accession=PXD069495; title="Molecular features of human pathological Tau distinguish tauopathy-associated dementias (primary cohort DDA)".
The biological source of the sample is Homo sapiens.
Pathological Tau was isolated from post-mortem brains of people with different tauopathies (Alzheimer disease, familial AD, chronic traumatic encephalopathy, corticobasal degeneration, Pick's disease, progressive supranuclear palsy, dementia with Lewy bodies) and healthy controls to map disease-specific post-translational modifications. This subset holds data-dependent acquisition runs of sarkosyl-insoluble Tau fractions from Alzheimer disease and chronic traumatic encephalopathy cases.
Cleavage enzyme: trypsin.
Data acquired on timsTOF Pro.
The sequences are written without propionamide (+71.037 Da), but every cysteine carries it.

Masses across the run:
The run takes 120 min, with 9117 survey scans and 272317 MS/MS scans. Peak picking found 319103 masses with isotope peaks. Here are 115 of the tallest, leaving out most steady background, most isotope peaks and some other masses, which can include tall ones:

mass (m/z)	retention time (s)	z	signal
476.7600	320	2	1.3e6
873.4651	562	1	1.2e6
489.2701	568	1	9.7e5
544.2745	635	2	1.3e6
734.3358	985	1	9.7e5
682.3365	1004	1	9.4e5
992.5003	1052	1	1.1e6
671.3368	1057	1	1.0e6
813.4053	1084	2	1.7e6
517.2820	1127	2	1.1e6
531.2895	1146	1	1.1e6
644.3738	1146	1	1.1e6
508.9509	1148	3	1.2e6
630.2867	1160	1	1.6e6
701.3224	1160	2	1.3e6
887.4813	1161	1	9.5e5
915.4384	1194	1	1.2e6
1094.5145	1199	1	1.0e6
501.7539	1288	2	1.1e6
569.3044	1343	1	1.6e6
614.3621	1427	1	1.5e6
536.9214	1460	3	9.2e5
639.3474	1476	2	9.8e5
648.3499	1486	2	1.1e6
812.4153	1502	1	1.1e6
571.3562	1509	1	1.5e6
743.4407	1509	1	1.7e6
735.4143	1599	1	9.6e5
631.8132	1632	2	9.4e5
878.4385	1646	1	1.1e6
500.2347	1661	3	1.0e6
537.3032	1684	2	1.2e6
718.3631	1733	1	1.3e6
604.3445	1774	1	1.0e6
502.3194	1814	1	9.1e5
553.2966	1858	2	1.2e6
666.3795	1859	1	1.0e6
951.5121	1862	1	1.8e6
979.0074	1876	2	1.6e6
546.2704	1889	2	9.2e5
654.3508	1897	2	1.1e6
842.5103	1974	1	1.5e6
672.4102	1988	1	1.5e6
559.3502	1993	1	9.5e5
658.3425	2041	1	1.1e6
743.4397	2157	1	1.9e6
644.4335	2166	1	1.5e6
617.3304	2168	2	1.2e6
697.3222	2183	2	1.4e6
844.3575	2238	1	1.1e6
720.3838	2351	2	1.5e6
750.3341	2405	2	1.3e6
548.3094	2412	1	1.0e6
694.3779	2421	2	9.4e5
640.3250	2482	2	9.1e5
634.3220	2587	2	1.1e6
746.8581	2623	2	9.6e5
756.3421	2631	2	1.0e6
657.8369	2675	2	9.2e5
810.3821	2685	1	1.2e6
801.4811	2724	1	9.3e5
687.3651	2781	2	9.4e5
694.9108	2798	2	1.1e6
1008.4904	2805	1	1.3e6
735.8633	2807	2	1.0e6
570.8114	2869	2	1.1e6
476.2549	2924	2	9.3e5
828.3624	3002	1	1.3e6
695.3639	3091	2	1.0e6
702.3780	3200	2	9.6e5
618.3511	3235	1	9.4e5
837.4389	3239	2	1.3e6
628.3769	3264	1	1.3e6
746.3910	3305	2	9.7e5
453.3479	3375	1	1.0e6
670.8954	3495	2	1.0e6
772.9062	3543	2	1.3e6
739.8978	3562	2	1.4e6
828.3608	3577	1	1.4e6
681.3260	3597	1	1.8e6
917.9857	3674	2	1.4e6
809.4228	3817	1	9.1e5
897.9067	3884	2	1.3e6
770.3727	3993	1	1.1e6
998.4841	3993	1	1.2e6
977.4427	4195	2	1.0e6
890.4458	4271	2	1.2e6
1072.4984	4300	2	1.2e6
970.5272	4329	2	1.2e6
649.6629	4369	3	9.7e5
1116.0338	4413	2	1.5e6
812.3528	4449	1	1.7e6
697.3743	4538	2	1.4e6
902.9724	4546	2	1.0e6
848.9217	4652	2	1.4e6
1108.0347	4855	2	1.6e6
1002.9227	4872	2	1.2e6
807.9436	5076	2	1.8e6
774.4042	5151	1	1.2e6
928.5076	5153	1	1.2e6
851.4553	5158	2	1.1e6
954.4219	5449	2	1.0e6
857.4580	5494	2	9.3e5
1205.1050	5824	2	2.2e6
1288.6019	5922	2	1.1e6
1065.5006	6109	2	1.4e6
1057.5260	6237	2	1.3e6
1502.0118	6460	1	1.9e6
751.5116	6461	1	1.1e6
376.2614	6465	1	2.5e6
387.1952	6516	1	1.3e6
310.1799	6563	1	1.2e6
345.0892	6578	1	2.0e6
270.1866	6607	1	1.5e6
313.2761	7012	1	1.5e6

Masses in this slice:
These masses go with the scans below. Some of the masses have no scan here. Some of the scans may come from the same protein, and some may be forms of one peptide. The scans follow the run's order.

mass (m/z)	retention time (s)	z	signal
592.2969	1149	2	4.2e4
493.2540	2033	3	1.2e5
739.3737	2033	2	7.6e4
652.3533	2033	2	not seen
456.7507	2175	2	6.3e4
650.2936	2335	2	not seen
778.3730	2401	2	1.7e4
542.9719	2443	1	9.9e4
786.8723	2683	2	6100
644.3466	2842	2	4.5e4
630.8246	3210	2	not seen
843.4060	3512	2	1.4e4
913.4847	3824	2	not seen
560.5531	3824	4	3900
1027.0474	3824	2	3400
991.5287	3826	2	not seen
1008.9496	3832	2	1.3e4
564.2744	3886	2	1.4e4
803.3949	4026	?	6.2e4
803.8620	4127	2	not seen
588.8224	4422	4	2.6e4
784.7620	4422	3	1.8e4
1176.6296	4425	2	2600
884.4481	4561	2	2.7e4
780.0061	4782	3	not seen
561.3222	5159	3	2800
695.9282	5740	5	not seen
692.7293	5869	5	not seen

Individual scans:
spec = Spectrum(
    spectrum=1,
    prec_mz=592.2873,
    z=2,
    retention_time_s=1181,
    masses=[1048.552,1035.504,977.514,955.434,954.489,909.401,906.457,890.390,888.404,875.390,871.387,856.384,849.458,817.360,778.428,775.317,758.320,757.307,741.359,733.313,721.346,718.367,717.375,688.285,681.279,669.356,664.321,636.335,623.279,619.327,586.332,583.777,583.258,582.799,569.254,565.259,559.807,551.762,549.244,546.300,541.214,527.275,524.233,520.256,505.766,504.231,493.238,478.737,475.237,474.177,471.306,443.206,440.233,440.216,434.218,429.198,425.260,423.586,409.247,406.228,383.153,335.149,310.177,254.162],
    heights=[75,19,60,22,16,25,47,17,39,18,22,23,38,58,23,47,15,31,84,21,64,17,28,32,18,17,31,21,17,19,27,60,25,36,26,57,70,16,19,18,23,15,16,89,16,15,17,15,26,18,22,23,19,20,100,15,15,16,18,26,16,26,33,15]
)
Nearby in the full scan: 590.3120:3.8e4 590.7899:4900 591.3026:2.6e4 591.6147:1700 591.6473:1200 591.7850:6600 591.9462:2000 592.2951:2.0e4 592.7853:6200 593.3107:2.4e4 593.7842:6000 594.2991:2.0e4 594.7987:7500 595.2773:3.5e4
Matched peaks:
- 310.177: y2+ +YK
- 409.247: y3+ +V
- 741.359: y6+ +CAS
- 475.237: y8++ +AH
- 443.206: b4+
- 688.285: b6+ +CA
- 775.317: b7+ +S
- 757.307: b7-H2O+
- 856.384: b8-H2O+
- 583.777: parent-NH3++
Top hit: SFAHCASVYK
Reliability: secure, 99%
Other contenders: none
Protein: Mitochondrial Rho GTPase 2 (RHOT2, Q8IXI1)

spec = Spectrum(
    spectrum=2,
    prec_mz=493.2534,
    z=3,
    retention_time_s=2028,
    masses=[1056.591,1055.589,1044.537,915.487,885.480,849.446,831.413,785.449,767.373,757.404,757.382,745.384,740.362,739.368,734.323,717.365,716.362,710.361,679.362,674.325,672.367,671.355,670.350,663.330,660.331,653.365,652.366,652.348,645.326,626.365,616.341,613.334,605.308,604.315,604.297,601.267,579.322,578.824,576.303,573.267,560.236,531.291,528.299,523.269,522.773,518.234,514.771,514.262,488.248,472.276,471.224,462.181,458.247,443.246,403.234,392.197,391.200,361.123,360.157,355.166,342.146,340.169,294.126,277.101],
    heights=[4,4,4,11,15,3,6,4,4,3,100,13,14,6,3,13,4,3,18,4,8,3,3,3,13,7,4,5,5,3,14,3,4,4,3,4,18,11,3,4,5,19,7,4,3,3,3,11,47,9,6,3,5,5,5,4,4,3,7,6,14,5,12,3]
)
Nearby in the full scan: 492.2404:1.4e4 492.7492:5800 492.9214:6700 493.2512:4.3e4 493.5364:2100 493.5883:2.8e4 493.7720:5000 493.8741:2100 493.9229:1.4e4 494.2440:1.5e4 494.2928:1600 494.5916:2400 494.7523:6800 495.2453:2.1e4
Matched peaks:
- 403.234: y3+ +VER
- 531.291: y4+ +Q
- 660.331: y5+ +E
- 757.382: y6+ +P
- 885.480: y7+ +K
- 443.246: y7++
- 1055.589: y9+ +GL
- 528.299: y9++
- 578.824: y10++ +T
- 652.348: y11++ +F
- 514.262: y4-NH3+
- 739.368: y6-H2O+
- 740.362: y6-NH3+
- 462.181: b4-H2O+
- 294.126: a2+
- 355.166: internal PEQ
- 1056.591: y9+ isotope
Top hit: CFTGLKPEQVER
Reliability: secure, 99%
Other contenders: none
Protein: Aspartate aminotransferase, mitochondrial (GOT2, P00505)

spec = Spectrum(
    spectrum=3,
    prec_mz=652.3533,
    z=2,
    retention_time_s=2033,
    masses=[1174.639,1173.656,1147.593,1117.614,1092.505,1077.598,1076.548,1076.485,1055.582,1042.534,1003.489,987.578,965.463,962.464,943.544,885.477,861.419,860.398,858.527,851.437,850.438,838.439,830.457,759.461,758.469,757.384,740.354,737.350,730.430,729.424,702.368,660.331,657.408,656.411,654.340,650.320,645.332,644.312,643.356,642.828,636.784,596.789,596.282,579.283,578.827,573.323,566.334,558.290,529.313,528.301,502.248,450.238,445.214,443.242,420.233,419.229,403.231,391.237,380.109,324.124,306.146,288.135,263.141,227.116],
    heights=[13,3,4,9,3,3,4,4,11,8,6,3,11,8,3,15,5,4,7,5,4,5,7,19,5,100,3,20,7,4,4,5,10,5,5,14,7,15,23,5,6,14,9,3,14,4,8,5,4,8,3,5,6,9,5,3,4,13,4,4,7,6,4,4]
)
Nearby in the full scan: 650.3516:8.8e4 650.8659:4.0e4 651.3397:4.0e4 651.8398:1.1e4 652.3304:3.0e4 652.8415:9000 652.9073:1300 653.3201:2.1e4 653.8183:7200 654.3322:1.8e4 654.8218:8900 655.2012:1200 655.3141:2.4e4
Against scan 2, this peptide measures about 174.05 Da lighter. Shared peaks include scan 2's y3+, y5+, y6+, y7+, y7++, y9+, y9++ and y10++.
Matched peaks:
- 403.231: y3+ +VER
- 660.331: y5+ +EQ
- 757.384: y6+ +P
- 885.477: y7+ +K
- 443.242: y7++
- 1055.582: y9+ +GL
- 528.301: y9++
- 578.827: y10++ +T
- 306.146: b3+ +FTG
- 419.229: b4+ +L
- 740.354: y6-NH3+
- 288.135: b3-H2O+
- 529.313: b5-H2O+
- 391.237: a4+
- 643.356: parent-H2O++
Top hit: FTGLKPEQVER
Reliability: secure, 99%
Other contenders: none
Protein: Aspartate aminotransferase, mitochondrial (GOT2, P00505)

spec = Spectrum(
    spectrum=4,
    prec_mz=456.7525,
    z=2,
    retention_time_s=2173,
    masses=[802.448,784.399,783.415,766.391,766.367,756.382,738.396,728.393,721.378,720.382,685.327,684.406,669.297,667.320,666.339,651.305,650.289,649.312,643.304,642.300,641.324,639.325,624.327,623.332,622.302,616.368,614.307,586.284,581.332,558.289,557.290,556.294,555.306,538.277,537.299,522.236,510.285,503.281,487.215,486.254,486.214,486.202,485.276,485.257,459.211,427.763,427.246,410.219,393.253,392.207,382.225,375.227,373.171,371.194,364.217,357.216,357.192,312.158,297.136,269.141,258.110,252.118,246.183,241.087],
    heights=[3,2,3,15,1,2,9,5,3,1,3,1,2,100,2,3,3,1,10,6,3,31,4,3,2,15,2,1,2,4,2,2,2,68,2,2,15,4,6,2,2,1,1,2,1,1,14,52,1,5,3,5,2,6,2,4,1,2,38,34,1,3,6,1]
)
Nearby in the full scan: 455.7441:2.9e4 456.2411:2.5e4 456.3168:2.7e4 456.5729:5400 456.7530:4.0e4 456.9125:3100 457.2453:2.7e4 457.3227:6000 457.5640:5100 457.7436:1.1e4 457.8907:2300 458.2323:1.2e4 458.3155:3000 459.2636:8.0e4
Matched peaks: -
Top hit: none found

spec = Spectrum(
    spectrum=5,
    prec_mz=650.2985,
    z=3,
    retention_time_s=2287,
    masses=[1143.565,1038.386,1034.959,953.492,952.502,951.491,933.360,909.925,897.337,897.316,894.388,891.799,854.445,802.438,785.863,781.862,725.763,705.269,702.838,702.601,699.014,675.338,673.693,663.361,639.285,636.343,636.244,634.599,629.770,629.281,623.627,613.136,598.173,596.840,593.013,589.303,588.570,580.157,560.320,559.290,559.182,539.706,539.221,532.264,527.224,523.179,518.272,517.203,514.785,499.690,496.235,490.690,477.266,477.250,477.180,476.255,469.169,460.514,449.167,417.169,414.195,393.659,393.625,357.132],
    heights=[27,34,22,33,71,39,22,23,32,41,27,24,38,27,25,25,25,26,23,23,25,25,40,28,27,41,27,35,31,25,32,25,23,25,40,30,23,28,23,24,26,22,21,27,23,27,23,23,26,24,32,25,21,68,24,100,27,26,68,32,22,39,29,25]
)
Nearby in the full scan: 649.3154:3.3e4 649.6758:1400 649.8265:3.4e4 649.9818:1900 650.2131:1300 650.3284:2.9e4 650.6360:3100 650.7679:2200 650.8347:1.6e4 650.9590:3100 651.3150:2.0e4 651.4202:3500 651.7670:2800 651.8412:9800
Matched peaks: -
Top hit: no reliable match

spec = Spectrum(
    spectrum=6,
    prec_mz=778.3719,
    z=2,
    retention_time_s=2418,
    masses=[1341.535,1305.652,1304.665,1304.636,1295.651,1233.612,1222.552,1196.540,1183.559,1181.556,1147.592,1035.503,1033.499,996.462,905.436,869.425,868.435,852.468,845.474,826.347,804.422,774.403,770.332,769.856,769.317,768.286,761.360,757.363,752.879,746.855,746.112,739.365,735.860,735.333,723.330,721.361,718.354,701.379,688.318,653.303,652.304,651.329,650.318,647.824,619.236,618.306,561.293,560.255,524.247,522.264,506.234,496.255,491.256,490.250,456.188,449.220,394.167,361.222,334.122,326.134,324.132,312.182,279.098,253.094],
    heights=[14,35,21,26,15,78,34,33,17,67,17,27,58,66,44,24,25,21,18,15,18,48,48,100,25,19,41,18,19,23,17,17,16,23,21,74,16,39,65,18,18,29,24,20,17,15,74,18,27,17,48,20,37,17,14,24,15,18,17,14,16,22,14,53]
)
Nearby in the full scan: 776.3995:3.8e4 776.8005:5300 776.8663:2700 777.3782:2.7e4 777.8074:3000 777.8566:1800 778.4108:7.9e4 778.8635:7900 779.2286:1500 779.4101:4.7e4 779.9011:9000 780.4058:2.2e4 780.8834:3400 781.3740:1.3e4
Matched peaks:
- 522.264: y4+
- 650.318: y5+ +Q
- 721.361: y6+ +A
- 868.435: y7+ +F
- 1181.556: y10+ +GQQ
- 647.824: y11++ +I
- 560.255: b5+
- 688.318: b6+ +Q
- 769.856: parent-NH3++
Top hit: SCIGQQFAQM[Oxidation]EVK
Reliability: secure, 99%
Other contenders: none
Protein: Cholesterol 24-hydroxylase (CYP46A1, Q9Y6A2)

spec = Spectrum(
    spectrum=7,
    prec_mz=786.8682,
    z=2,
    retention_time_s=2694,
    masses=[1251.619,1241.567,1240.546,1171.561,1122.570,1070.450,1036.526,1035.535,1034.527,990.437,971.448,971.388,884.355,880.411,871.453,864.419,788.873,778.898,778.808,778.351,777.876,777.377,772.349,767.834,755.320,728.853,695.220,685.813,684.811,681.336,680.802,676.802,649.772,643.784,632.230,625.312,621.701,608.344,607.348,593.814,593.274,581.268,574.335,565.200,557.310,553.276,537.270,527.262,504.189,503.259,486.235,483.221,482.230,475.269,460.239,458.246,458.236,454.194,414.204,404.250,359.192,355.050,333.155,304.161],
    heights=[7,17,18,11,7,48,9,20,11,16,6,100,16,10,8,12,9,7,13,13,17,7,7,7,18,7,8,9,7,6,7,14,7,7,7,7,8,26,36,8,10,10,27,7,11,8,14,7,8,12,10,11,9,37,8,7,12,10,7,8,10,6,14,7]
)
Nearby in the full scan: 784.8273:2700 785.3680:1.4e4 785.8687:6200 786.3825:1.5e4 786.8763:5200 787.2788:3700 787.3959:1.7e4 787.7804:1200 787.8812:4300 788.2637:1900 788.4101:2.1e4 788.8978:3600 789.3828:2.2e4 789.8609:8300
Matched peaks:
- 304.161: y2+ +ER
- 581.268: y4+ +NY
- 755.320: y5+ +C
- 884.355: y6+ +E
- 971.388: y7+ +S
- 1070.450: y8+ +V
- 1240.546: y10+ +GL
- 684.811: y11++ +Q
- 333.155: b3+ +FGQ
- 503.259: b5+ +GL
- 486.235: b5-NH3+
- 475.269: a5+
- 778.351: parent-NH3++
Top hit: FGQGLVSECNYER
Reliability: secure, 99%
Other contenders: none
Protein: Cholesterol 24-hydroxylase (CYP46A1, Q9Y6A2)

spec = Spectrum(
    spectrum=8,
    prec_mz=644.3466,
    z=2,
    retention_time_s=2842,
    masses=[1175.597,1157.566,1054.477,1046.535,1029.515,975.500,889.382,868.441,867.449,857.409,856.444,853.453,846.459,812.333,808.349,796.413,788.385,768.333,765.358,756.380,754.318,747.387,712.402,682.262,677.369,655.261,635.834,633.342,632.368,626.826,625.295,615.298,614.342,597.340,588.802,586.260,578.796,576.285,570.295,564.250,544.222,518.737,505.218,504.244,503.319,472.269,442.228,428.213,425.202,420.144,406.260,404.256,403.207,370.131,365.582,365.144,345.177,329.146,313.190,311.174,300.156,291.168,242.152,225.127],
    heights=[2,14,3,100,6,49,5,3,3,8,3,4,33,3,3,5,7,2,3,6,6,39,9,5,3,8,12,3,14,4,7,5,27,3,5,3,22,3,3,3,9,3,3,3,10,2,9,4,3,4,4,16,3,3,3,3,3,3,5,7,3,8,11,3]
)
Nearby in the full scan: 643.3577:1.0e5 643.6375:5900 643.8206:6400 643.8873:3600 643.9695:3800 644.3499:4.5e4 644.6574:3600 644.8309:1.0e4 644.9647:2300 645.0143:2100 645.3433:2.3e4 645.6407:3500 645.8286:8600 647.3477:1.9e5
Matched peaks:
- 291.168: y3+ +GSK
- 404.256: y4+ +I
- 503.319: y5+ +V
- 632.368: y6+ +E
- 747.387: y7+ +D
- 846.459: y8+ +V
- 975.500: y9+ +E
- 1046.535: y10+ +A
- 242.152: b2+ +LQ
- 313.190: b3+ +A
- 442.228: b4+ +E
- 614.342: y6-H2O+
- 1029.515: y10-NH3+
- 1157.566: y11-NH3+
- 578.796: y11-H2O++
- 225.127: b2-NH3+
- 425.202: b4-NH3+
- 768.333: b7-NH3+
- 635.834: parent-NH3++
- 300.156: internal AEV
- 329.146: internal QAE
- 428.213: internal QAEV
Top hit: LQAEVDEVIGSK
Reliability: secure, 99%
Other contenders: none
Protein: Cholesterol 24-hydroxylase (CYP46A1, Q9Y6A2)

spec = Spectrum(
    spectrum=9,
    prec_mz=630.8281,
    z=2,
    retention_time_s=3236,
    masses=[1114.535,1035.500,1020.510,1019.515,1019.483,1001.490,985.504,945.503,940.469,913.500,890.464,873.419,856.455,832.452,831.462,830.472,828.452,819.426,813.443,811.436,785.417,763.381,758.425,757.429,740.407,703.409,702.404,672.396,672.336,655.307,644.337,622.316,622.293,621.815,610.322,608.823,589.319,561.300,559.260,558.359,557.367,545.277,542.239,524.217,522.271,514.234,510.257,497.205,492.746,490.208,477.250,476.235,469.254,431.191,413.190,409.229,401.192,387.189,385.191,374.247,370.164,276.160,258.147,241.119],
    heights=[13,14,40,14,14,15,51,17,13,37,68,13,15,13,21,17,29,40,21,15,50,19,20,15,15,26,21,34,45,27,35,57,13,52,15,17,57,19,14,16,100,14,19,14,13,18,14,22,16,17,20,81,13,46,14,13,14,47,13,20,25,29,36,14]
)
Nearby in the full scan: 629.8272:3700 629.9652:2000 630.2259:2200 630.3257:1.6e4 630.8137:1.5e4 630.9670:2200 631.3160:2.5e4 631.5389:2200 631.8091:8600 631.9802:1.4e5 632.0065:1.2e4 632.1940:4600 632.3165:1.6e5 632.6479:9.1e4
Matched peaks:
- 276.160: y2+ +EK
- 476.235: y4+ +EA
- 589.319: y5+ +I
- 830.472: y7+ +LQ
- 431.191: b4+
- 672.336: b6+ +LQ
- 785.417: b7+ +I
- 985.504: b9+ +EA
- 1114.535: b10+ +E
- 258.147: y2-H2O+
- 813.443: y7-NH3+
- 413.190: b4-H2O+
- 655.307: b6-NH3+
- 757.429: a7+
- 621.815: parent-H2O++
- 622.316: parent-NH3++
Top hit: [Formyl]-TMAVLQIEAEK
Reliability: favoured, 70%
Other contenders: [Formyl]-TMAVQLIEAEK, outside chance, 10%; T[Formyl]MAVLQIEAEK, outside chance, 5%; another sequence or form, outside chance, 15%
Protein: NADH dehydrogenase [ubiquinone] 1 beta subcomplex subunit 5, mitochondrial (NDUFB5, O43674), if the peptide is right

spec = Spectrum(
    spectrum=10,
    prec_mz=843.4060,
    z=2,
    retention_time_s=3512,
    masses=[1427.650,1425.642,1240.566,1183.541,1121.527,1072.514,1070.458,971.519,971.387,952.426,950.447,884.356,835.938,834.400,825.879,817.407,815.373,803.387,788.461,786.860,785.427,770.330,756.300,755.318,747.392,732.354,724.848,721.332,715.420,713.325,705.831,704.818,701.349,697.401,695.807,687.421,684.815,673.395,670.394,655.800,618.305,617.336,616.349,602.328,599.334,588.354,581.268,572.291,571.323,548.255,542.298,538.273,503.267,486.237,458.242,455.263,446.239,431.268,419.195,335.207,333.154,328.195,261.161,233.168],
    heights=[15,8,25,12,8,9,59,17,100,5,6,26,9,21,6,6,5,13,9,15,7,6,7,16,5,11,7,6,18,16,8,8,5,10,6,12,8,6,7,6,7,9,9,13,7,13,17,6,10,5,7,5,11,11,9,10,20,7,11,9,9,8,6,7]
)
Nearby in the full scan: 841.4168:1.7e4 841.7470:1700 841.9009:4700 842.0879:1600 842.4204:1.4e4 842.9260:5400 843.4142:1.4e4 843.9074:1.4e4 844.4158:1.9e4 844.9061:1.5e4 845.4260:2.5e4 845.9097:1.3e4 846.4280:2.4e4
Against scan 7, the neutral mass is about 113.08 Da heavier. The peaks in common include that scan's y4+, y5+, y6+, y7+, y8+, y10+ and y11++. Shifted by that mass: scan 7's b3+ to 446.239 (b4+ here), b5+ to 616.349 (b6+ here).
Matched peaks:
- 581.268: y4+
- 755.318: y5+ +C
- 884.356: y6+ +E
- 971.387: y7+ +S
- 1070.458: y8+ +V
- 1183.541: y9+ +L
- 1240.566: y10+ +G
- 684.815: y11++ +Q
- 1425.642: y12+ +G
- 713.325: y12++
- 786.860: y13++ +F
- 261.161: b2+ +LF
- 446.239: b4+ +GQ
- 503.267: b5+ +G
- 616.349: b6+ +L
- 715.420: b7+ +V
- 704.818: y12-NH3++
- 486.237: b5-NH3+
- 697.401: b7-H2O+
- 785.427: b8-NH3+
- 233.168: a2+
- 588.354: a6+
- 687.421: a7+
- 834.400: parent-H2O++
- 333.154: internal FGQ
Top hit: LFGQGLVSECNYER
Reliability: secure, 99%
Other contenders: none
Protein: Cholesterol 24-hydroxylase (CYP46A1, Q9Y6A2)

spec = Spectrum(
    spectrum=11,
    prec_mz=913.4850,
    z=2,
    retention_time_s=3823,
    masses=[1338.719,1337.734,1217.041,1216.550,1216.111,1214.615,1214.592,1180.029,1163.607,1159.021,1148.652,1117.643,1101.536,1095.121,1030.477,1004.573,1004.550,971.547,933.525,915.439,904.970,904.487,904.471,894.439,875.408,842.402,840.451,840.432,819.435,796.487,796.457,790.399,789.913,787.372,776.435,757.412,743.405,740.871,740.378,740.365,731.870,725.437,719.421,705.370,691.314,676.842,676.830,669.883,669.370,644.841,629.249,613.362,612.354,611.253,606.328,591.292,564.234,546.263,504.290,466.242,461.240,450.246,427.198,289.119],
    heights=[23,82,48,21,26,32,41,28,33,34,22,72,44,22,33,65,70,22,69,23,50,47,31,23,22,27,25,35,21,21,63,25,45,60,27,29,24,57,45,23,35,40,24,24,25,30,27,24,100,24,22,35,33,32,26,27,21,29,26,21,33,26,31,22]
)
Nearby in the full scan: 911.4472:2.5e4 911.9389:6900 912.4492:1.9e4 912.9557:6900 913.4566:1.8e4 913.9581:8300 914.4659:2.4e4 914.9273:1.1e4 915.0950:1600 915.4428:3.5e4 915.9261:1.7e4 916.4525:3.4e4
Matched peaks:
- 612.354: y5+
- 725.437: y6+ +I
- 796.457: y7+ +A
- 933.525: y8+ +H
- 1004.573: y9+ +A
- 1117.643: y10+ +L
- 1337.734: y12+ +GY
- 669.370: y12++
- 819.435: y15++ +SNV
- 546.263: b6+
- 1030.477: b10+
- 1101.536: b11+ +A
- 1214.615: b12+ +I
- 740.365: b14++ +HQ
- 789.913: b15++ +V
- 840.432: b16++ +T
- 691.314: b7-H2O+
- 731.870: b14-NH3++
- 904.471: parent-H2O++
- 904.970: parent-NH3++
- 450.246: internal AIHQ
- 466.242: internal HQVT
Top hit: TSSNVGYLAHAIHQVTK
Reliability: secure, 99%
Other contenders: none
Protein: Aspartate aminotransferase, mitochondrial (GOT2, P00505)

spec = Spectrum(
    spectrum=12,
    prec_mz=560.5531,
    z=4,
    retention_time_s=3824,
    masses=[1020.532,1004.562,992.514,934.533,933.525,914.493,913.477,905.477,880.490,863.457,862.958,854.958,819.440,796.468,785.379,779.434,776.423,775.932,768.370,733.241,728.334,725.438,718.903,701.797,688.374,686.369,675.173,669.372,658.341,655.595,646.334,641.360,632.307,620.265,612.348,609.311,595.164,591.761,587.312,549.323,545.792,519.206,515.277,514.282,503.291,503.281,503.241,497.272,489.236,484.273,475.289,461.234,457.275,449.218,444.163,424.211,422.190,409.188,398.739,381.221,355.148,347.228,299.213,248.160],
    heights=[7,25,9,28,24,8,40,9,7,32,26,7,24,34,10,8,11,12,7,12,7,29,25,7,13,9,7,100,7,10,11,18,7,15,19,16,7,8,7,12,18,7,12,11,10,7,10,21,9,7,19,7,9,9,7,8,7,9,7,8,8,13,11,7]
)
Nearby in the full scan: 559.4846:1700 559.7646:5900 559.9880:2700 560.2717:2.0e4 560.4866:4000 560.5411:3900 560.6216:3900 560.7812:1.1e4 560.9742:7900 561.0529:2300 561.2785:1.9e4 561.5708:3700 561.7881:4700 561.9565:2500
Compared with scan 11, this peptide measures about 413.23 Da heavier. Shared peaks include scan 11's y5+, y6+, y7+, y8+, y9+, y12++ and y15++.
Matched peaks:
- 248.160: y2+ +TK
- 347.228: y3+ +V
- 475.289: y4+ +Q
- 612.348: y5+ +H
- 725.438: y6+ +I
- 796.468: y7+ +A
- 398.739: y7++
- 933.525: y8+ +H
- 1004.562: y9+ +A
- 669.372: y12++ +GYL
- 718.903: y13++ +V
- 775.932: y14++ +N
- 819.440: y15++ +S
- 862.958: y16++ +S
- 913.477: y17++ +T
- 515.277: b6+
- 457.275: y4-H2O+
- 779.434: y7-NH3+
- 497.272: b6-H2O+
- 785.379: b9-H2O+
- 863.457: y16++ isotope
Top hit: SVAGVTSSNVGYLAHAIHQVTK
Reliability: secure, 99%
Other contenders: none
Protein: Aspartate aminotransferase, mitochondrial (GOT2, P00505)

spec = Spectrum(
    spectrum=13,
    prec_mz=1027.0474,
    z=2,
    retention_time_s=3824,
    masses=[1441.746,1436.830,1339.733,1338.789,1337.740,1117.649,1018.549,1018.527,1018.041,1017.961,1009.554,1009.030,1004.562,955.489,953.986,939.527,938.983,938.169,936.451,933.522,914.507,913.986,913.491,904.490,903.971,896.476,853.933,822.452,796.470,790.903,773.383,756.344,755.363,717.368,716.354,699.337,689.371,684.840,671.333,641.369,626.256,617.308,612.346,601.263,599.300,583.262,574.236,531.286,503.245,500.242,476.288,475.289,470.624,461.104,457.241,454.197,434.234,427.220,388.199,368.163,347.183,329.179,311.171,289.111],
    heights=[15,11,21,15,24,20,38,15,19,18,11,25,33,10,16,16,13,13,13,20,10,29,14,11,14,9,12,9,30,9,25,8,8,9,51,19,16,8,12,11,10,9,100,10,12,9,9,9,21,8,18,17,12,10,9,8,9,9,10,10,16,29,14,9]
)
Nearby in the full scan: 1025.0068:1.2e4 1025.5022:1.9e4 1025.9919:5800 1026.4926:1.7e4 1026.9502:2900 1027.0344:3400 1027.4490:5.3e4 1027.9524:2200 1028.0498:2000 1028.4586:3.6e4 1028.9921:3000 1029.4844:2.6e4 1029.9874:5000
Against scan 12, the neutral mass is about 186.10 Da lighter. The peaks in common include that scan's y4+, y5+, y7+, y8+, y9+ and y17++. Shifted by that mass: scan 12's b6+ to 329.179 (b4+ here).
Matched peaks:
- 475.289: y4+
- 612.346: y5+ +H
- 796.470: y7+ +AI
- 933.522: y8+ +H
- 1004.562: y9+ +A
- 1117.649: y10+ +L
- 1337.740: y12+ +GY
- 913.491: y17++
- 329.179: b4+
- 503.245: b6+ +SS
- 716.354: b8+ +NV
- 773.383: b9+ +G
- 936.451: b10+ +Y
- 1441.746: b15+
- 853.933: b17++ +HQ
- 953.986: b19++ +VT
- 904.490: y17-H2O++
- 311.171: b4-H2O+
- 699.337: b8-NH3+
- 755.363: b9-H2O+
- 756.344: b9-NH3+
- 1018.041: parent-H2O++
- 1018.527: parent-NH3++
- 913.986: y17++ isotope
- 1018.549: parent-H2O++ isotope
Top hit: AGVTSSNVGYLAHAIHQVTK
Reliability: secure, 99%
Other contenders: none
Protein: Aspartate aminotransferase, mitochondrial (GOT2, P00505)

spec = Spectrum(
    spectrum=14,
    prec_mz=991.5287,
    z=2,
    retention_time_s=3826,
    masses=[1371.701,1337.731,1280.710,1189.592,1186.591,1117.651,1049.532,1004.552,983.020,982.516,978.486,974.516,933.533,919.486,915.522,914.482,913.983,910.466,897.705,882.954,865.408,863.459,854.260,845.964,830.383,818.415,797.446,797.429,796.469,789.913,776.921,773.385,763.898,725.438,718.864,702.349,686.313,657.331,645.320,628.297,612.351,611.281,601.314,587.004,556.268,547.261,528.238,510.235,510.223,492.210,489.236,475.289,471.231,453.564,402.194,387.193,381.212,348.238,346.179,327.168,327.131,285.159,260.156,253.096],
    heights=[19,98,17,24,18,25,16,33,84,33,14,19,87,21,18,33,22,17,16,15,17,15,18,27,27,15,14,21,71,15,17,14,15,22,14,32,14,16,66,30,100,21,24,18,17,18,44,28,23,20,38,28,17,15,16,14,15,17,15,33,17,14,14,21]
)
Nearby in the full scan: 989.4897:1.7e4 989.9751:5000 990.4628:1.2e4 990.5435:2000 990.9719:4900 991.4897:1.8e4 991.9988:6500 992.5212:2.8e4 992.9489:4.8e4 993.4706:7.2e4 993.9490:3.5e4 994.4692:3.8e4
Relative to scan 13, the neutral mass is about 71.04 Da lighter. The peaks in common include scan 13's y4+, y5+, y7+, y8+, y9+, y10+ and y12+. Shifted by that mass, divided by the ion's charge: scan 13's b8+ to 645.320 (b7+ here), b9+ to 702.349 (b8+ here), b10+ to 865.408 (b9+ here), b17++ to 818.415 (b16++ here).
Matched peaks:
- 475.289: y4+
- 612.351: y5+ +H
- 725.438: y6+ +I
- 796.469: y7+ +A
- 933.533: y8+ +H
- 1004.552: y9+ +A
- 1117.651: y10+ +L
- 1280.710: y11+ +Y
- 1337.731: y12+ +G
- 645.320: b7+
- 702.349: b8+ +G
- 865.408: b9+ +Y
- 978.486: b10+ +L
- 1049.532: b11+ +A
- 1186.591: b12+ +H
- 818.415: b16++
- 915.522: y8-H2O+
- 327.168: b4-H2O+
- 528.238: b6-H2O+
- 628.297: b7-NH3+
- 982.516: parent-H2O++
- 983.020: parent-NH3++
Top hit: GVTSSNVGYLAHAIHQVTK
Reliability: secure, 99%
Other contenders: none
Protein: Aspartate aminotransferase, mitochondrial (GOT2, P00505)

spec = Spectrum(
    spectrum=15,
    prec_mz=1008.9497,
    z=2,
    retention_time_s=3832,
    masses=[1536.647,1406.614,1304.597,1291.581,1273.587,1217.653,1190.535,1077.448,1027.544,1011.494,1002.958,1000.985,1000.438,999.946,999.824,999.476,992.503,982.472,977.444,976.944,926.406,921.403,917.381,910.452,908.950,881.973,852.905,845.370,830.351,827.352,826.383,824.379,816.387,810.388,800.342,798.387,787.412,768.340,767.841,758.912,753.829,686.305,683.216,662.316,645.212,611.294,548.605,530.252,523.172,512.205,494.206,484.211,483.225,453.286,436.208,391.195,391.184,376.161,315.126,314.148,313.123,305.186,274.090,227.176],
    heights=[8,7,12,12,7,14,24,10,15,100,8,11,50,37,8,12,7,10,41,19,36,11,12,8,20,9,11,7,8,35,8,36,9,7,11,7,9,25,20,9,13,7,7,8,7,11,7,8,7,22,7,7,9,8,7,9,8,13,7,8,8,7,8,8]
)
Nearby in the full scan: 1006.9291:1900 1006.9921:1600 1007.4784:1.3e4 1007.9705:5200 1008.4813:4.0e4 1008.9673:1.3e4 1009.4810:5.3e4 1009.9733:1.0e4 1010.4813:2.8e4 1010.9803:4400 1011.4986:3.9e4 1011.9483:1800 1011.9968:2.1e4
Matched peaks:
- 313.123: y2+ +M[Oxidation]F
- 483.225: y4+ +IG
- 611.294: y5+ +Q
- 827.352: y7+ +TD
- 512.205: b5+
- 1077.448: b9+
- 1190.535: b10+ +I
- 1291.581: b11+ +T
- 1406.614: b12+ +D
- 767.841: b13++ +Q
- 824.379: b14++ +I
- 852.905: b15++ +G
- 926.406: b16++ +M[Oxidation]
- 662.316: y6-CH4SO+
- 530.252: y9-H2O++
- 494.206: b5-H2O+
- 1273.587: b11-H2O+
- 976.944: parent-CH4SO++
- 999.946: parent-H2O++
- 1000.438: parent-NH3++
- 768.340: b13++ isotope
- 977.444: parent-CH4SO++ isotope
Top hit: EGSTHNWQHITDQIGM[Oxidation]F
Reliability: secure, 99%
Other contenders: none
Protein: Aspartate aminotransferase, mitochondrial (GOT2, P00505)

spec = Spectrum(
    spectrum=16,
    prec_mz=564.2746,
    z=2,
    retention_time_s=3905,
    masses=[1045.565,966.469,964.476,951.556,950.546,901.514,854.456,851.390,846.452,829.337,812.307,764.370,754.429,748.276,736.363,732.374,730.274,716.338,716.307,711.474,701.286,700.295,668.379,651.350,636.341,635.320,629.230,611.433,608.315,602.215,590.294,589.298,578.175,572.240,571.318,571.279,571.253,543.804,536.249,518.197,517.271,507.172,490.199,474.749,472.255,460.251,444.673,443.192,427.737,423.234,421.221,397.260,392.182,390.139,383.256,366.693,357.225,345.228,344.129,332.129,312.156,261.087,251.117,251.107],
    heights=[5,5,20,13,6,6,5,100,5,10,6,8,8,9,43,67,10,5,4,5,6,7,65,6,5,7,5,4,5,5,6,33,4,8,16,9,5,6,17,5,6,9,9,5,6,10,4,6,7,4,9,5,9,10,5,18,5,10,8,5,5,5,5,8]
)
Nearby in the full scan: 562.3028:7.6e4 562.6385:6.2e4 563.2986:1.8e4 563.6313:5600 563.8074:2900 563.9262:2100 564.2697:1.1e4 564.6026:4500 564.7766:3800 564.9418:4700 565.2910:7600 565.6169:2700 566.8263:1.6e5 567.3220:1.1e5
Matched peaks:
- 345.228: y3+ +LGR
- 460.251: y4+ +D
- 589.298: y5+ +E
- 736.363: y6+ +F
- 851.390: y7+ +D
- 964.476: y8+ +L
- 392.182: b3+ +YLD
- 571.279: y5-H2O+
- 507.172: internal DFED
Top hit: YLDFEDLGR
Reliability: secure, 99%
Other contenders: none
Protein: Cholesterol 24-hydroxylase (CYP46A1, Q9Y6A2)
Likely interfering peptide: GAEEMETVIPVDVM[Oxidation]R/3 at m/z 564.61, with y3+ 421.221, y4+ 536.249, y5+ 635.320, y6+ 732.374, y9+ 1045.565

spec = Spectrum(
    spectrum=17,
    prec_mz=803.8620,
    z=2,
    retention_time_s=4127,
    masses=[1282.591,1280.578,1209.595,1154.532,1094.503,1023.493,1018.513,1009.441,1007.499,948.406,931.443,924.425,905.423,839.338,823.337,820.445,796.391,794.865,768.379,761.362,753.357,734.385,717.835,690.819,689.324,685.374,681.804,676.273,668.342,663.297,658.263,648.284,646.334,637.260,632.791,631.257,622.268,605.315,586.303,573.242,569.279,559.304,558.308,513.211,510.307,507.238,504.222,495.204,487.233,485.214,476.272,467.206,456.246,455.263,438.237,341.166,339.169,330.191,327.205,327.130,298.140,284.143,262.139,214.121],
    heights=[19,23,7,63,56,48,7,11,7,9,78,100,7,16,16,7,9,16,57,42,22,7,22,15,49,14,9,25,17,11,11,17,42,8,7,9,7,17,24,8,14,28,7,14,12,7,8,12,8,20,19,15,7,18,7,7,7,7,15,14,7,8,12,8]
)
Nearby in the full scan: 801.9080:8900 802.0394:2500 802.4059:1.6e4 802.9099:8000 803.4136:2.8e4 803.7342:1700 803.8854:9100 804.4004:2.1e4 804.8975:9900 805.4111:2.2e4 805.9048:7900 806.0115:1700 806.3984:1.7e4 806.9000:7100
Matched peaks:
- 262.139: y2+ +DK
- 476.272: y4+ +TI
- 605.315: y5+ +E
- 768.379: y6+ +Y
- 931.443: y7+ +Y
- 1094.503: y8+ +Y
- 1280.578: y9+ +W
- 689.324: y10++ +P
- 717.835: y11++ +G
- 327.130: b4+
- 513.211: b5+ +W
- 676.273: b6+ +Y
- 839.338: b7+ +Y
- 495.204: b5-H2O+
- 658.263: b6-H2O+
- 485.214: a5+
- 504.222: internal GPWY
Top hit: GDGPWYYYETIDK
Reliability: secure, 99%
Other contenders: none
Protein: NADH dehydrogenase [ubiquinone] 1 beta subcomplex subunit 5, mitochondrial (NDUFB5, O43674)
Likely interfering peptide: LDNLMLELDGTENK/2 at m/z 802.90, with b4+ 456.246, y6+ 663.297, y8+ 905.423, y9+ 1018.513

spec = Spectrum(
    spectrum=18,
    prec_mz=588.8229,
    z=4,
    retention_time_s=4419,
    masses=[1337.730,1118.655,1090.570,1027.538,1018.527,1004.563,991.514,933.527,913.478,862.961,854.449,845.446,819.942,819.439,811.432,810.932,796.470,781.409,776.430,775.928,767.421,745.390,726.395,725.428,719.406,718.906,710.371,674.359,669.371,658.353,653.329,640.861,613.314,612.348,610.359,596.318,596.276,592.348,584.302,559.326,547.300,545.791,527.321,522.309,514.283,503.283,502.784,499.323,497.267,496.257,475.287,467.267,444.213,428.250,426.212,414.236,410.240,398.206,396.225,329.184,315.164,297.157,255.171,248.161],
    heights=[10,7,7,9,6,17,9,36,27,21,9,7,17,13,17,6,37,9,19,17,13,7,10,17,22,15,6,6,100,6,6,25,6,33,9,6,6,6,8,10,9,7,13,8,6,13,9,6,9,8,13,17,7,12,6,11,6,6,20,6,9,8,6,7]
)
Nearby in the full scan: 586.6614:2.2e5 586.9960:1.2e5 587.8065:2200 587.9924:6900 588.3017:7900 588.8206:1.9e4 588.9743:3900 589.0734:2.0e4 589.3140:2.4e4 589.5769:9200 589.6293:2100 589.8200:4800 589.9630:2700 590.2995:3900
Relative to scan 12, the neutral mass is about 113.08 Da heavier. The peaks in common include that scan's y8+, y9+, y12++, y13++, y14++, y15++, y16++ and y17++.
Matched peaks:
- 248.161: y2+ +TK
- 475.287: y4+ +QV
- 612.348: y5+ +H
- 725.428: y6+ +I
- 796.470: y7+ +A
- 933.527: y8+ +H
- 467.267: y8++
- 1004.563: y9+ +A
- 502.784: y9++
- 559.326: y10++ +L
- 640.861: y11++ +Y
- 1337.730: y12+ +G
- 669.371: y12++
- 718.906: y13++ +V
- 775.928: y14++ +N
- 819.439: y15++ +S
- 862.961: y16++ +S
- 913.478: y17++ +T
- 991.514: y19++ +GV
- 428.250: b5+
- 527.321: b6+ +V
- 767.421: y14-NH3++
- 810.932: y15-NH3++
- 854.449: y16-NH3++
- 1018.527: y20-NH3++
- 410.240: b5-H2O+
- 610.359: b7-H2O+
- 499.323: a6+
- 315.164: internal SVAG
- 329.184: internal QVT
- 719.406: y13++ isotope
- 776.430: y14++ isotope
- 819.942: y15++ isotope
Top hit: ISVAGVTSSNVGYLAHAIHQVTK
Reliability: secure, 99%
Other contenders: none
Protein: Aspartate aminotransferase, mitochondrial (GOT2, P00505)

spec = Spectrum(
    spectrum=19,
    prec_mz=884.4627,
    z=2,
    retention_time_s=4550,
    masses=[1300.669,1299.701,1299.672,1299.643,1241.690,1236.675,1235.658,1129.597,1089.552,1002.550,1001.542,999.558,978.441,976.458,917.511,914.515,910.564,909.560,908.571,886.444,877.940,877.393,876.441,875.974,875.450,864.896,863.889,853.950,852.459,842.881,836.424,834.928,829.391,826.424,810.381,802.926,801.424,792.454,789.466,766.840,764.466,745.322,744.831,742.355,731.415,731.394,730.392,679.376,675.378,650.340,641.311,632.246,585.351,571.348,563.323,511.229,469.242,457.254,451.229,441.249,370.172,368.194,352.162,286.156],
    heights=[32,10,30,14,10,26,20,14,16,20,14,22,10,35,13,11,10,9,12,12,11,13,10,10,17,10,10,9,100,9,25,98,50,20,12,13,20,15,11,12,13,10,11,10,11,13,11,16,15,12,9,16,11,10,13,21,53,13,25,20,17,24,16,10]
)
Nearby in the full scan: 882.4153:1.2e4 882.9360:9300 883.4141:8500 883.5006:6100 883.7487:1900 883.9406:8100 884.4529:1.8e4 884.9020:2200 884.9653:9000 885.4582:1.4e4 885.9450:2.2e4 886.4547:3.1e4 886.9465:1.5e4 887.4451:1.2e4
Matched peaks:
- 641.311: y5+
- 742.355: y6+ +T
- 829.391: y7+ +S
- 976.458: y8+ +F
- 1089.552: y9+ +L
- 1299.672: y11+ +PL
- 650.340: y11++
- 834.928: y15++
- 368.194: b4+
- 469.242: b5+ +T
- 679.376: b7+ +PL
- 792.454: b8+ +L
- 802.926: y15-CH4SO++
- 826.424: y15-NH3++
- 451.229: b5-H2O+
- 441.249: a5+
- 764.466: a8+
- 852.459: parent-CH4SO++
- 875.450: parent-H2O++
- 370.172: internal PGNT
- 1300.669: y11+ isotope
Top hit: VPGNTPLLFSTYVM[Oxidation]GR
Reliability: secure, 99%
Other contenders: none
Protein: Cholesterol 24-hydroxylase (CYP46A1, Q9Y6A2)

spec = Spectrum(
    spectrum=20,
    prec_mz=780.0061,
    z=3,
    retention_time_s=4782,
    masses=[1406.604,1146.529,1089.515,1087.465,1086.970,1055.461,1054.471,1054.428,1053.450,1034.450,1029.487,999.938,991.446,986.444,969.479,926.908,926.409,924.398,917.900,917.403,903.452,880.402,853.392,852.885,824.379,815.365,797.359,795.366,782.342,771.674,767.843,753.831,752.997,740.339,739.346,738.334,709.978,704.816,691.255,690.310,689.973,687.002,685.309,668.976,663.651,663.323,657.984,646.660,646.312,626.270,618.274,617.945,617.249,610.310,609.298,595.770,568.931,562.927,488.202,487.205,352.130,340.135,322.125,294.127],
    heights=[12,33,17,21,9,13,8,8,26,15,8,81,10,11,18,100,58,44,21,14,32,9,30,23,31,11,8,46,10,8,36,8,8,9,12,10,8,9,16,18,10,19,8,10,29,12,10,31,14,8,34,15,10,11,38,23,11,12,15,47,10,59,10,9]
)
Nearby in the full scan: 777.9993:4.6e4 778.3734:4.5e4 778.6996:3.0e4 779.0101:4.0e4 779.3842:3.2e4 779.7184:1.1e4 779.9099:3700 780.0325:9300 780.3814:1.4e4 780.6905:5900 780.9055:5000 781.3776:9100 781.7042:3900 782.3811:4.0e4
Compared with scan 15, this peptide measures about 321.11 Da heavier. Shared peaks include that scan's b12+, b13++, b14++, b15++ and b16++.
Matched peaks:
- 340.135: y2+ +CF
- 487.205: y3+ +F
- 691.255: y5+ +GM[Oxidation]
- 595.770: b10++
- 1406.604: b12+ +TD
- 767.843: b13++ +Q
- 824.379: b14++ +I
- 852.885: b15++ +G
- 926.409: b16++ +M[Oxidation]
- 999.938: b17++ +F
- 1086.970: b18++ +C
- 322.125: y2-H2O+
- 740.339: y6-CH4SO+
- 815.365: b14-H2O++
- 917.403: b16-H2O++
- 917.900: b16-NH3++
- 991.446: b17-NH3++
- 352.130: internal GM[Oxidation]F
- 853.392: b15++ isotope
- 926.908: b16++ isotope
- 1087.465: b18++ isotope
Top hit: EGSTHNWQHITDQIGM[Oxidation]FCF
Reliability: probable, 90%
Other contenders: none
Protein: Aspartate aminotransferase, mitochondrial (GOT2, P00505)

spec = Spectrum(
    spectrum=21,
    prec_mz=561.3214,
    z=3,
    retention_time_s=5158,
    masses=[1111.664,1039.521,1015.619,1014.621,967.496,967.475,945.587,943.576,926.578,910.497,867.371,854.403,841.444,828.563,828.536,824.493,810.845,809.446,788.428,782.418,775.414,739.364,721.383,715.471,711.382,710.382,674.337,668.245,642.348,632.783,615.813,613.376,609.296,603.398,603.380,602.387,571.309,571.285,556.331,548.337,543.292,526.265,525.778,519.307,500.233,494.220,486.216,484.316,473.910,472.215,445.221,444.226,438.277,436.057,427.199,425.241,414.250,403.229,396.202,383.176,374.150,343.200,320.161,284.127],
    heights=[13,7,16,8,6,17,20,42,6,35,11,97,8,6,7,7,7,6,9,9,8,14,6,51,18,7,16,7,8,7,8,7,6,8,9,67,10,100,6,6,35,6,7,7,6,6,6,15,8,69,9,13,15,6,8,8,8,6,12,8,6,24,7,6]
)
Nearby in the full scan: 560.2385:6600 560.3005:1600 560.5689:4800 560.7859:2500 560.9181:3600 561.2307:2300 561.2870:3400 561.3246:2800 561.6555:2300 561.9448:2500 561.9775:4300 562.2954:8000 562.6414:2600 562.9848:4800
Matched peaks:
- 602.387: y5+
- 715.471: y6+ +L
- 828.563: y7+ +I
- 943.576: y8+ +D
- 1014.621: y9+ +A
- 1111.664: y10+ +P
- 556.331: y10++
- 472.215: b4+
- 571.285: b5+ +V
- 739.364: b7+ +PA
- 854.403: b8+ +D
- 967.475: b9+ +I
- 484.316: y4-NH3+
- 543.292: a5+
- 711.382: a7+
- 284.127: internal PAD
- 343.200: internal LTQ
Top hit: RGEEVPADILTQILK
Reliability: secure, 99%
Other contenders: none
Protein: Cholesterol 24-hydroxylase (CYP46A1, Q9Y6A2)

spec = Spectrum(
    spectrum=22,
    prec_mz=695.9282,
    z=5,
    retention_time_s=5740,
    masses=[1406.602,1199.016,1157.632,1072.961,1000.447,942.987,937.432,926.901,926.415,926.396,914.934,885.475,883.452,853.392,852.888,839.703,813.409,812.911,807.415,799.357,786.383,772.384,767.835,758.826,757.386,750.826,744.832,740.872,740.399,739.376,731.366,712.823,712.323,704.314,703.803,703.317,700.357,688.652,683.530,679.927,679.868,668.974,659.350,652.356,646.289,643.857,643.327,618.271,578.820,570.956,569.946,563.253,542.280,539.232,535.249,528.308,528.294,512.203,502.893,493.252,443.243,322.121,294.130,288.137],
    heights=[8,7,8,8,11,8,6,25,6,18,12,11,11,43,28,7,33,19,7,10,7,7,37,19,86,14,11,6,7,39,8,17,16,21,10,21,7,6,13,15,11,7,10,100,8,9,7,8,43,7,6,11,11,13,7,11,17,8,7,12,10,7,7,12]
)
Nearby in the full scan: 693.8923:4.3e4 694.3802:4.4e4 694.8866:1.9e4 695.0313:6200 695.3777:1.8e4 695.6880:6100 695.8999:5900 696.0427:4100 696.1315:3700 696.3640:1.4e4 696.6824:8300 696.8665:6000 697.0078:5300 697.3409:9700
Relative to scan 20, the neutral mass is about 1137.61 Da heavier. Recurring here: scan 20's b12+, b13++, b15++ and b16++.
Matched peaks:
- 757.386: y6+
- 885.475: y7+ +K
- 443.243: y7++
- 528.294: y9++ +GL
- 578.820: y10++ +T
- 652.356: y11++ +F
- 739.376: y12++ +C
- 493.252: y12+++
- 812.911: y13++ +F
- 542.280: y13+++
- 914.934: y15++ +GM[Oxidation]
- 512.203: b5+
- 539.232: b9++
- 646.289: b11++ +IT
- 1406.602: b12+ +D
- 703.803: b12++
- 767.835: b13++ +Q
- 852.888: b15++ +IG
- 926.415: b16++ +M[Oxidation]
- 758.826: b13-H2O++
- 322.121: internal FC
- 813.409: y13++ isotope
- 853.392: b15++ isotope
Top hit: EGSTHNWQHITDQIGM[Oxidation]FCFTGLKPEQVER
Reliability: secure, 99%
Other contenders: none
Protein: Aspartate aminotransferase, mitochondrial (GOT2, P00505)

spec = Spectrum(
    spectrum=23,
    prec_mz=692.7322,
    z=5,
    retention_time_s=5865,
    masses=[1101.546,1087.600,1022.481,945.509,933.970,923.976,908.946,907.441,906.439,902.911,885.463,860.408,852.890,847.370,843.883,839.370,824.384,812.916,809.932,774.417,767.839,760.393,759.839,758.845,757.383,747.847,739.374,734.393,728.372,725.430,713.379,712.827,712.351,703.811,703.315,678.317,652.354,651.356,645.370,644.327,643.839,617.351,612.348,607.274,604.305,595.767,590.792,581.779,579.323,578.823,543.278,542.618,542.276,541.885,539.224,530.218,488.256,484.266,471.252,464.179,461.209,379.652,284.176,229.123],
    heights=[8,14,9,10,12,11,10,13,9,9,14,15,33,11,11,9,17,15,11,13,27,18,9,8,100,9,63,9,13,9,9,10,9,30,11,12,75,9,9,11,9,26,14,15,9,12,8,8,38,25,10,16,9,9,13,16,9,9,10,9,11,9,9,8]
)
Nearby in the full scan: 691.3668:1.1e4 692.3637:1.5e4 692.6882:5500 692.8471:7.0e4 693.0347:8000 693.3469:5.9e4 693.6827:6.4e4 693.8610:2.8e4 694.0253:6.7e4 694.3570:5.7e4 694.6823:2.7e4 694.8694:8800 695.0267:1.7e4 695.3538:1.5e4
Against scan 22, this peptide measures about 15.98 Da lighter. The peaks in common include that scan's b15++, y6+, y7+, y10++, y11++, y12++, y13++ and y13+++.
Matched peaks:
- 757.383: y6+
- 885.463: y7+ +K
- 578.823: y10++ +TGL
- 652.354: y11++ +F
- 739.374: y12++ +C
- 812.916: y13++ +F
- 542.276: y13+++
- 539.224: b9++
- 595.767: b10++ +I
- 703.811: b12++ +TD
- 767.839: b13++ +Q
- 824.384: b14++ +I
- 852.890: b15++ +G
- 643.839: y11-NH3++
- 530.218: b9-H2O++
- 758.845: b13-H2O++
- 843.883: b15-H2O++
Top hit: EGSTHNWQHITDQIGMFCFTGLKPEQVER
Reliability: probable, 90%
Other contenders: none
Protein: Aspartate aminotransferase, mitochondrial (GOT2, P00505)

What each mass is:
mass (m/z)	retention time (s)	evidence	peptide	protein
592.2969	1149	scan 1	SFAHCASVYK	RHOT2
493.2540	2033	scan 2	CFTGLKPEQVER	GOT2
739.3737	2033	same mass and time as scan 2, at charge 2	CFTGLKPEQVER	GOT2
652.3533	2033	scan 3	FTGLKPEQVER	GOT2
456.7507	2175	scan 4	no label	-
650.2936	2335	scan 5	no label	-
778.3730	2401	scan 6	SCIGQQFAQM[Oxidation]EVK	CYP46A1
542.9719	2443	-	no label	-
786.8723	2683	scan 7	FGQGLVSECNYER	CYP46A1
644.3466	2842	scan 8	LQAEVDEVIGSK	CYP46A1
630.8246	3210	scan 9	[Formyl]-TMAVLQIEAEK (uncertain)	NDUFB5, if the peptide is right
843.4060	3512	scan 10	LFGQGLVSECNYER	CYP46A1
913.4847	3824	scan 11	TSSNVGYLAHAIHQVTK	GOT2
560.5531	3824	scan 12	SVAGVTSSNVGYLAHAIHQVTK	GOT2
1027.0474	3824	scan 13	AGVTSSNVGYLAHAIHQVTK	GOT2
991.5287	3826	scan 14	GVTSSNVGYLAHAIHQVTK	GOT2
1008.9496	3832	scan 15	EGSTHNWQHITDQIGM[Oxidation]F	GOT2
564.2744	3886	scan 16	YLDFEDLGR	CYP46A1
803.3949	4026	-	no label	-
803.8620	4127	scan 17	GDGPWYYYETIDK	NDUFB5
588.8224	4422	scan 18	ISVAGVTSSNVGYLAHAIHQVTK	GOT2
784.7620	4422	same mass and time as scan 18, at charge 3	ISVAGVTSSNVGYLAHAIHQVTK	GOT2
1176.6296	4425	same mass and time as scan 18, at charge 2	ISVAGVTSSNVGYLAHAIHQVTK	GOT2
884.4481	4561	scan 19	VPGNTPLLFSTYVM[Oxidation]GR	CYP46A1
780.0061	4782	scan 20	EGSTHNWQHITDQIGM[Oxidation]FCF	GOT2
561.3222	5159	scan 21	RGEEVPADILTQILK	CYP46A1
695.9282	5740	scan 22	EGSTHNWQHITDQIGM[Oxidation]FCFTGLKPEQVER	GOT2
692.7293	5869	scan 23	EGSTHNWQHITDQIGMFCFTGLKPEQVER	GOT2

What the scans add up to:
- Scans 2, 3, 11, 12, 13, 14, 15, 18, 20, 22 and 23: 10 peptides of Aspartate aminotransferase, mitochondrial (GOT2, P00505). These scans cover residues 365-393 and 408-430 of its 430 residues.
- Scans 6, 7, 8, 10, 16, 19 and 21: 7 peptides of Cholesterol 24-hydroxylase (CYP46A1, Q9Y6A2). These scans cover residues 120-133, 267-281, 328-339, 341-349, 385-400 and 436-448 of its 500 residues.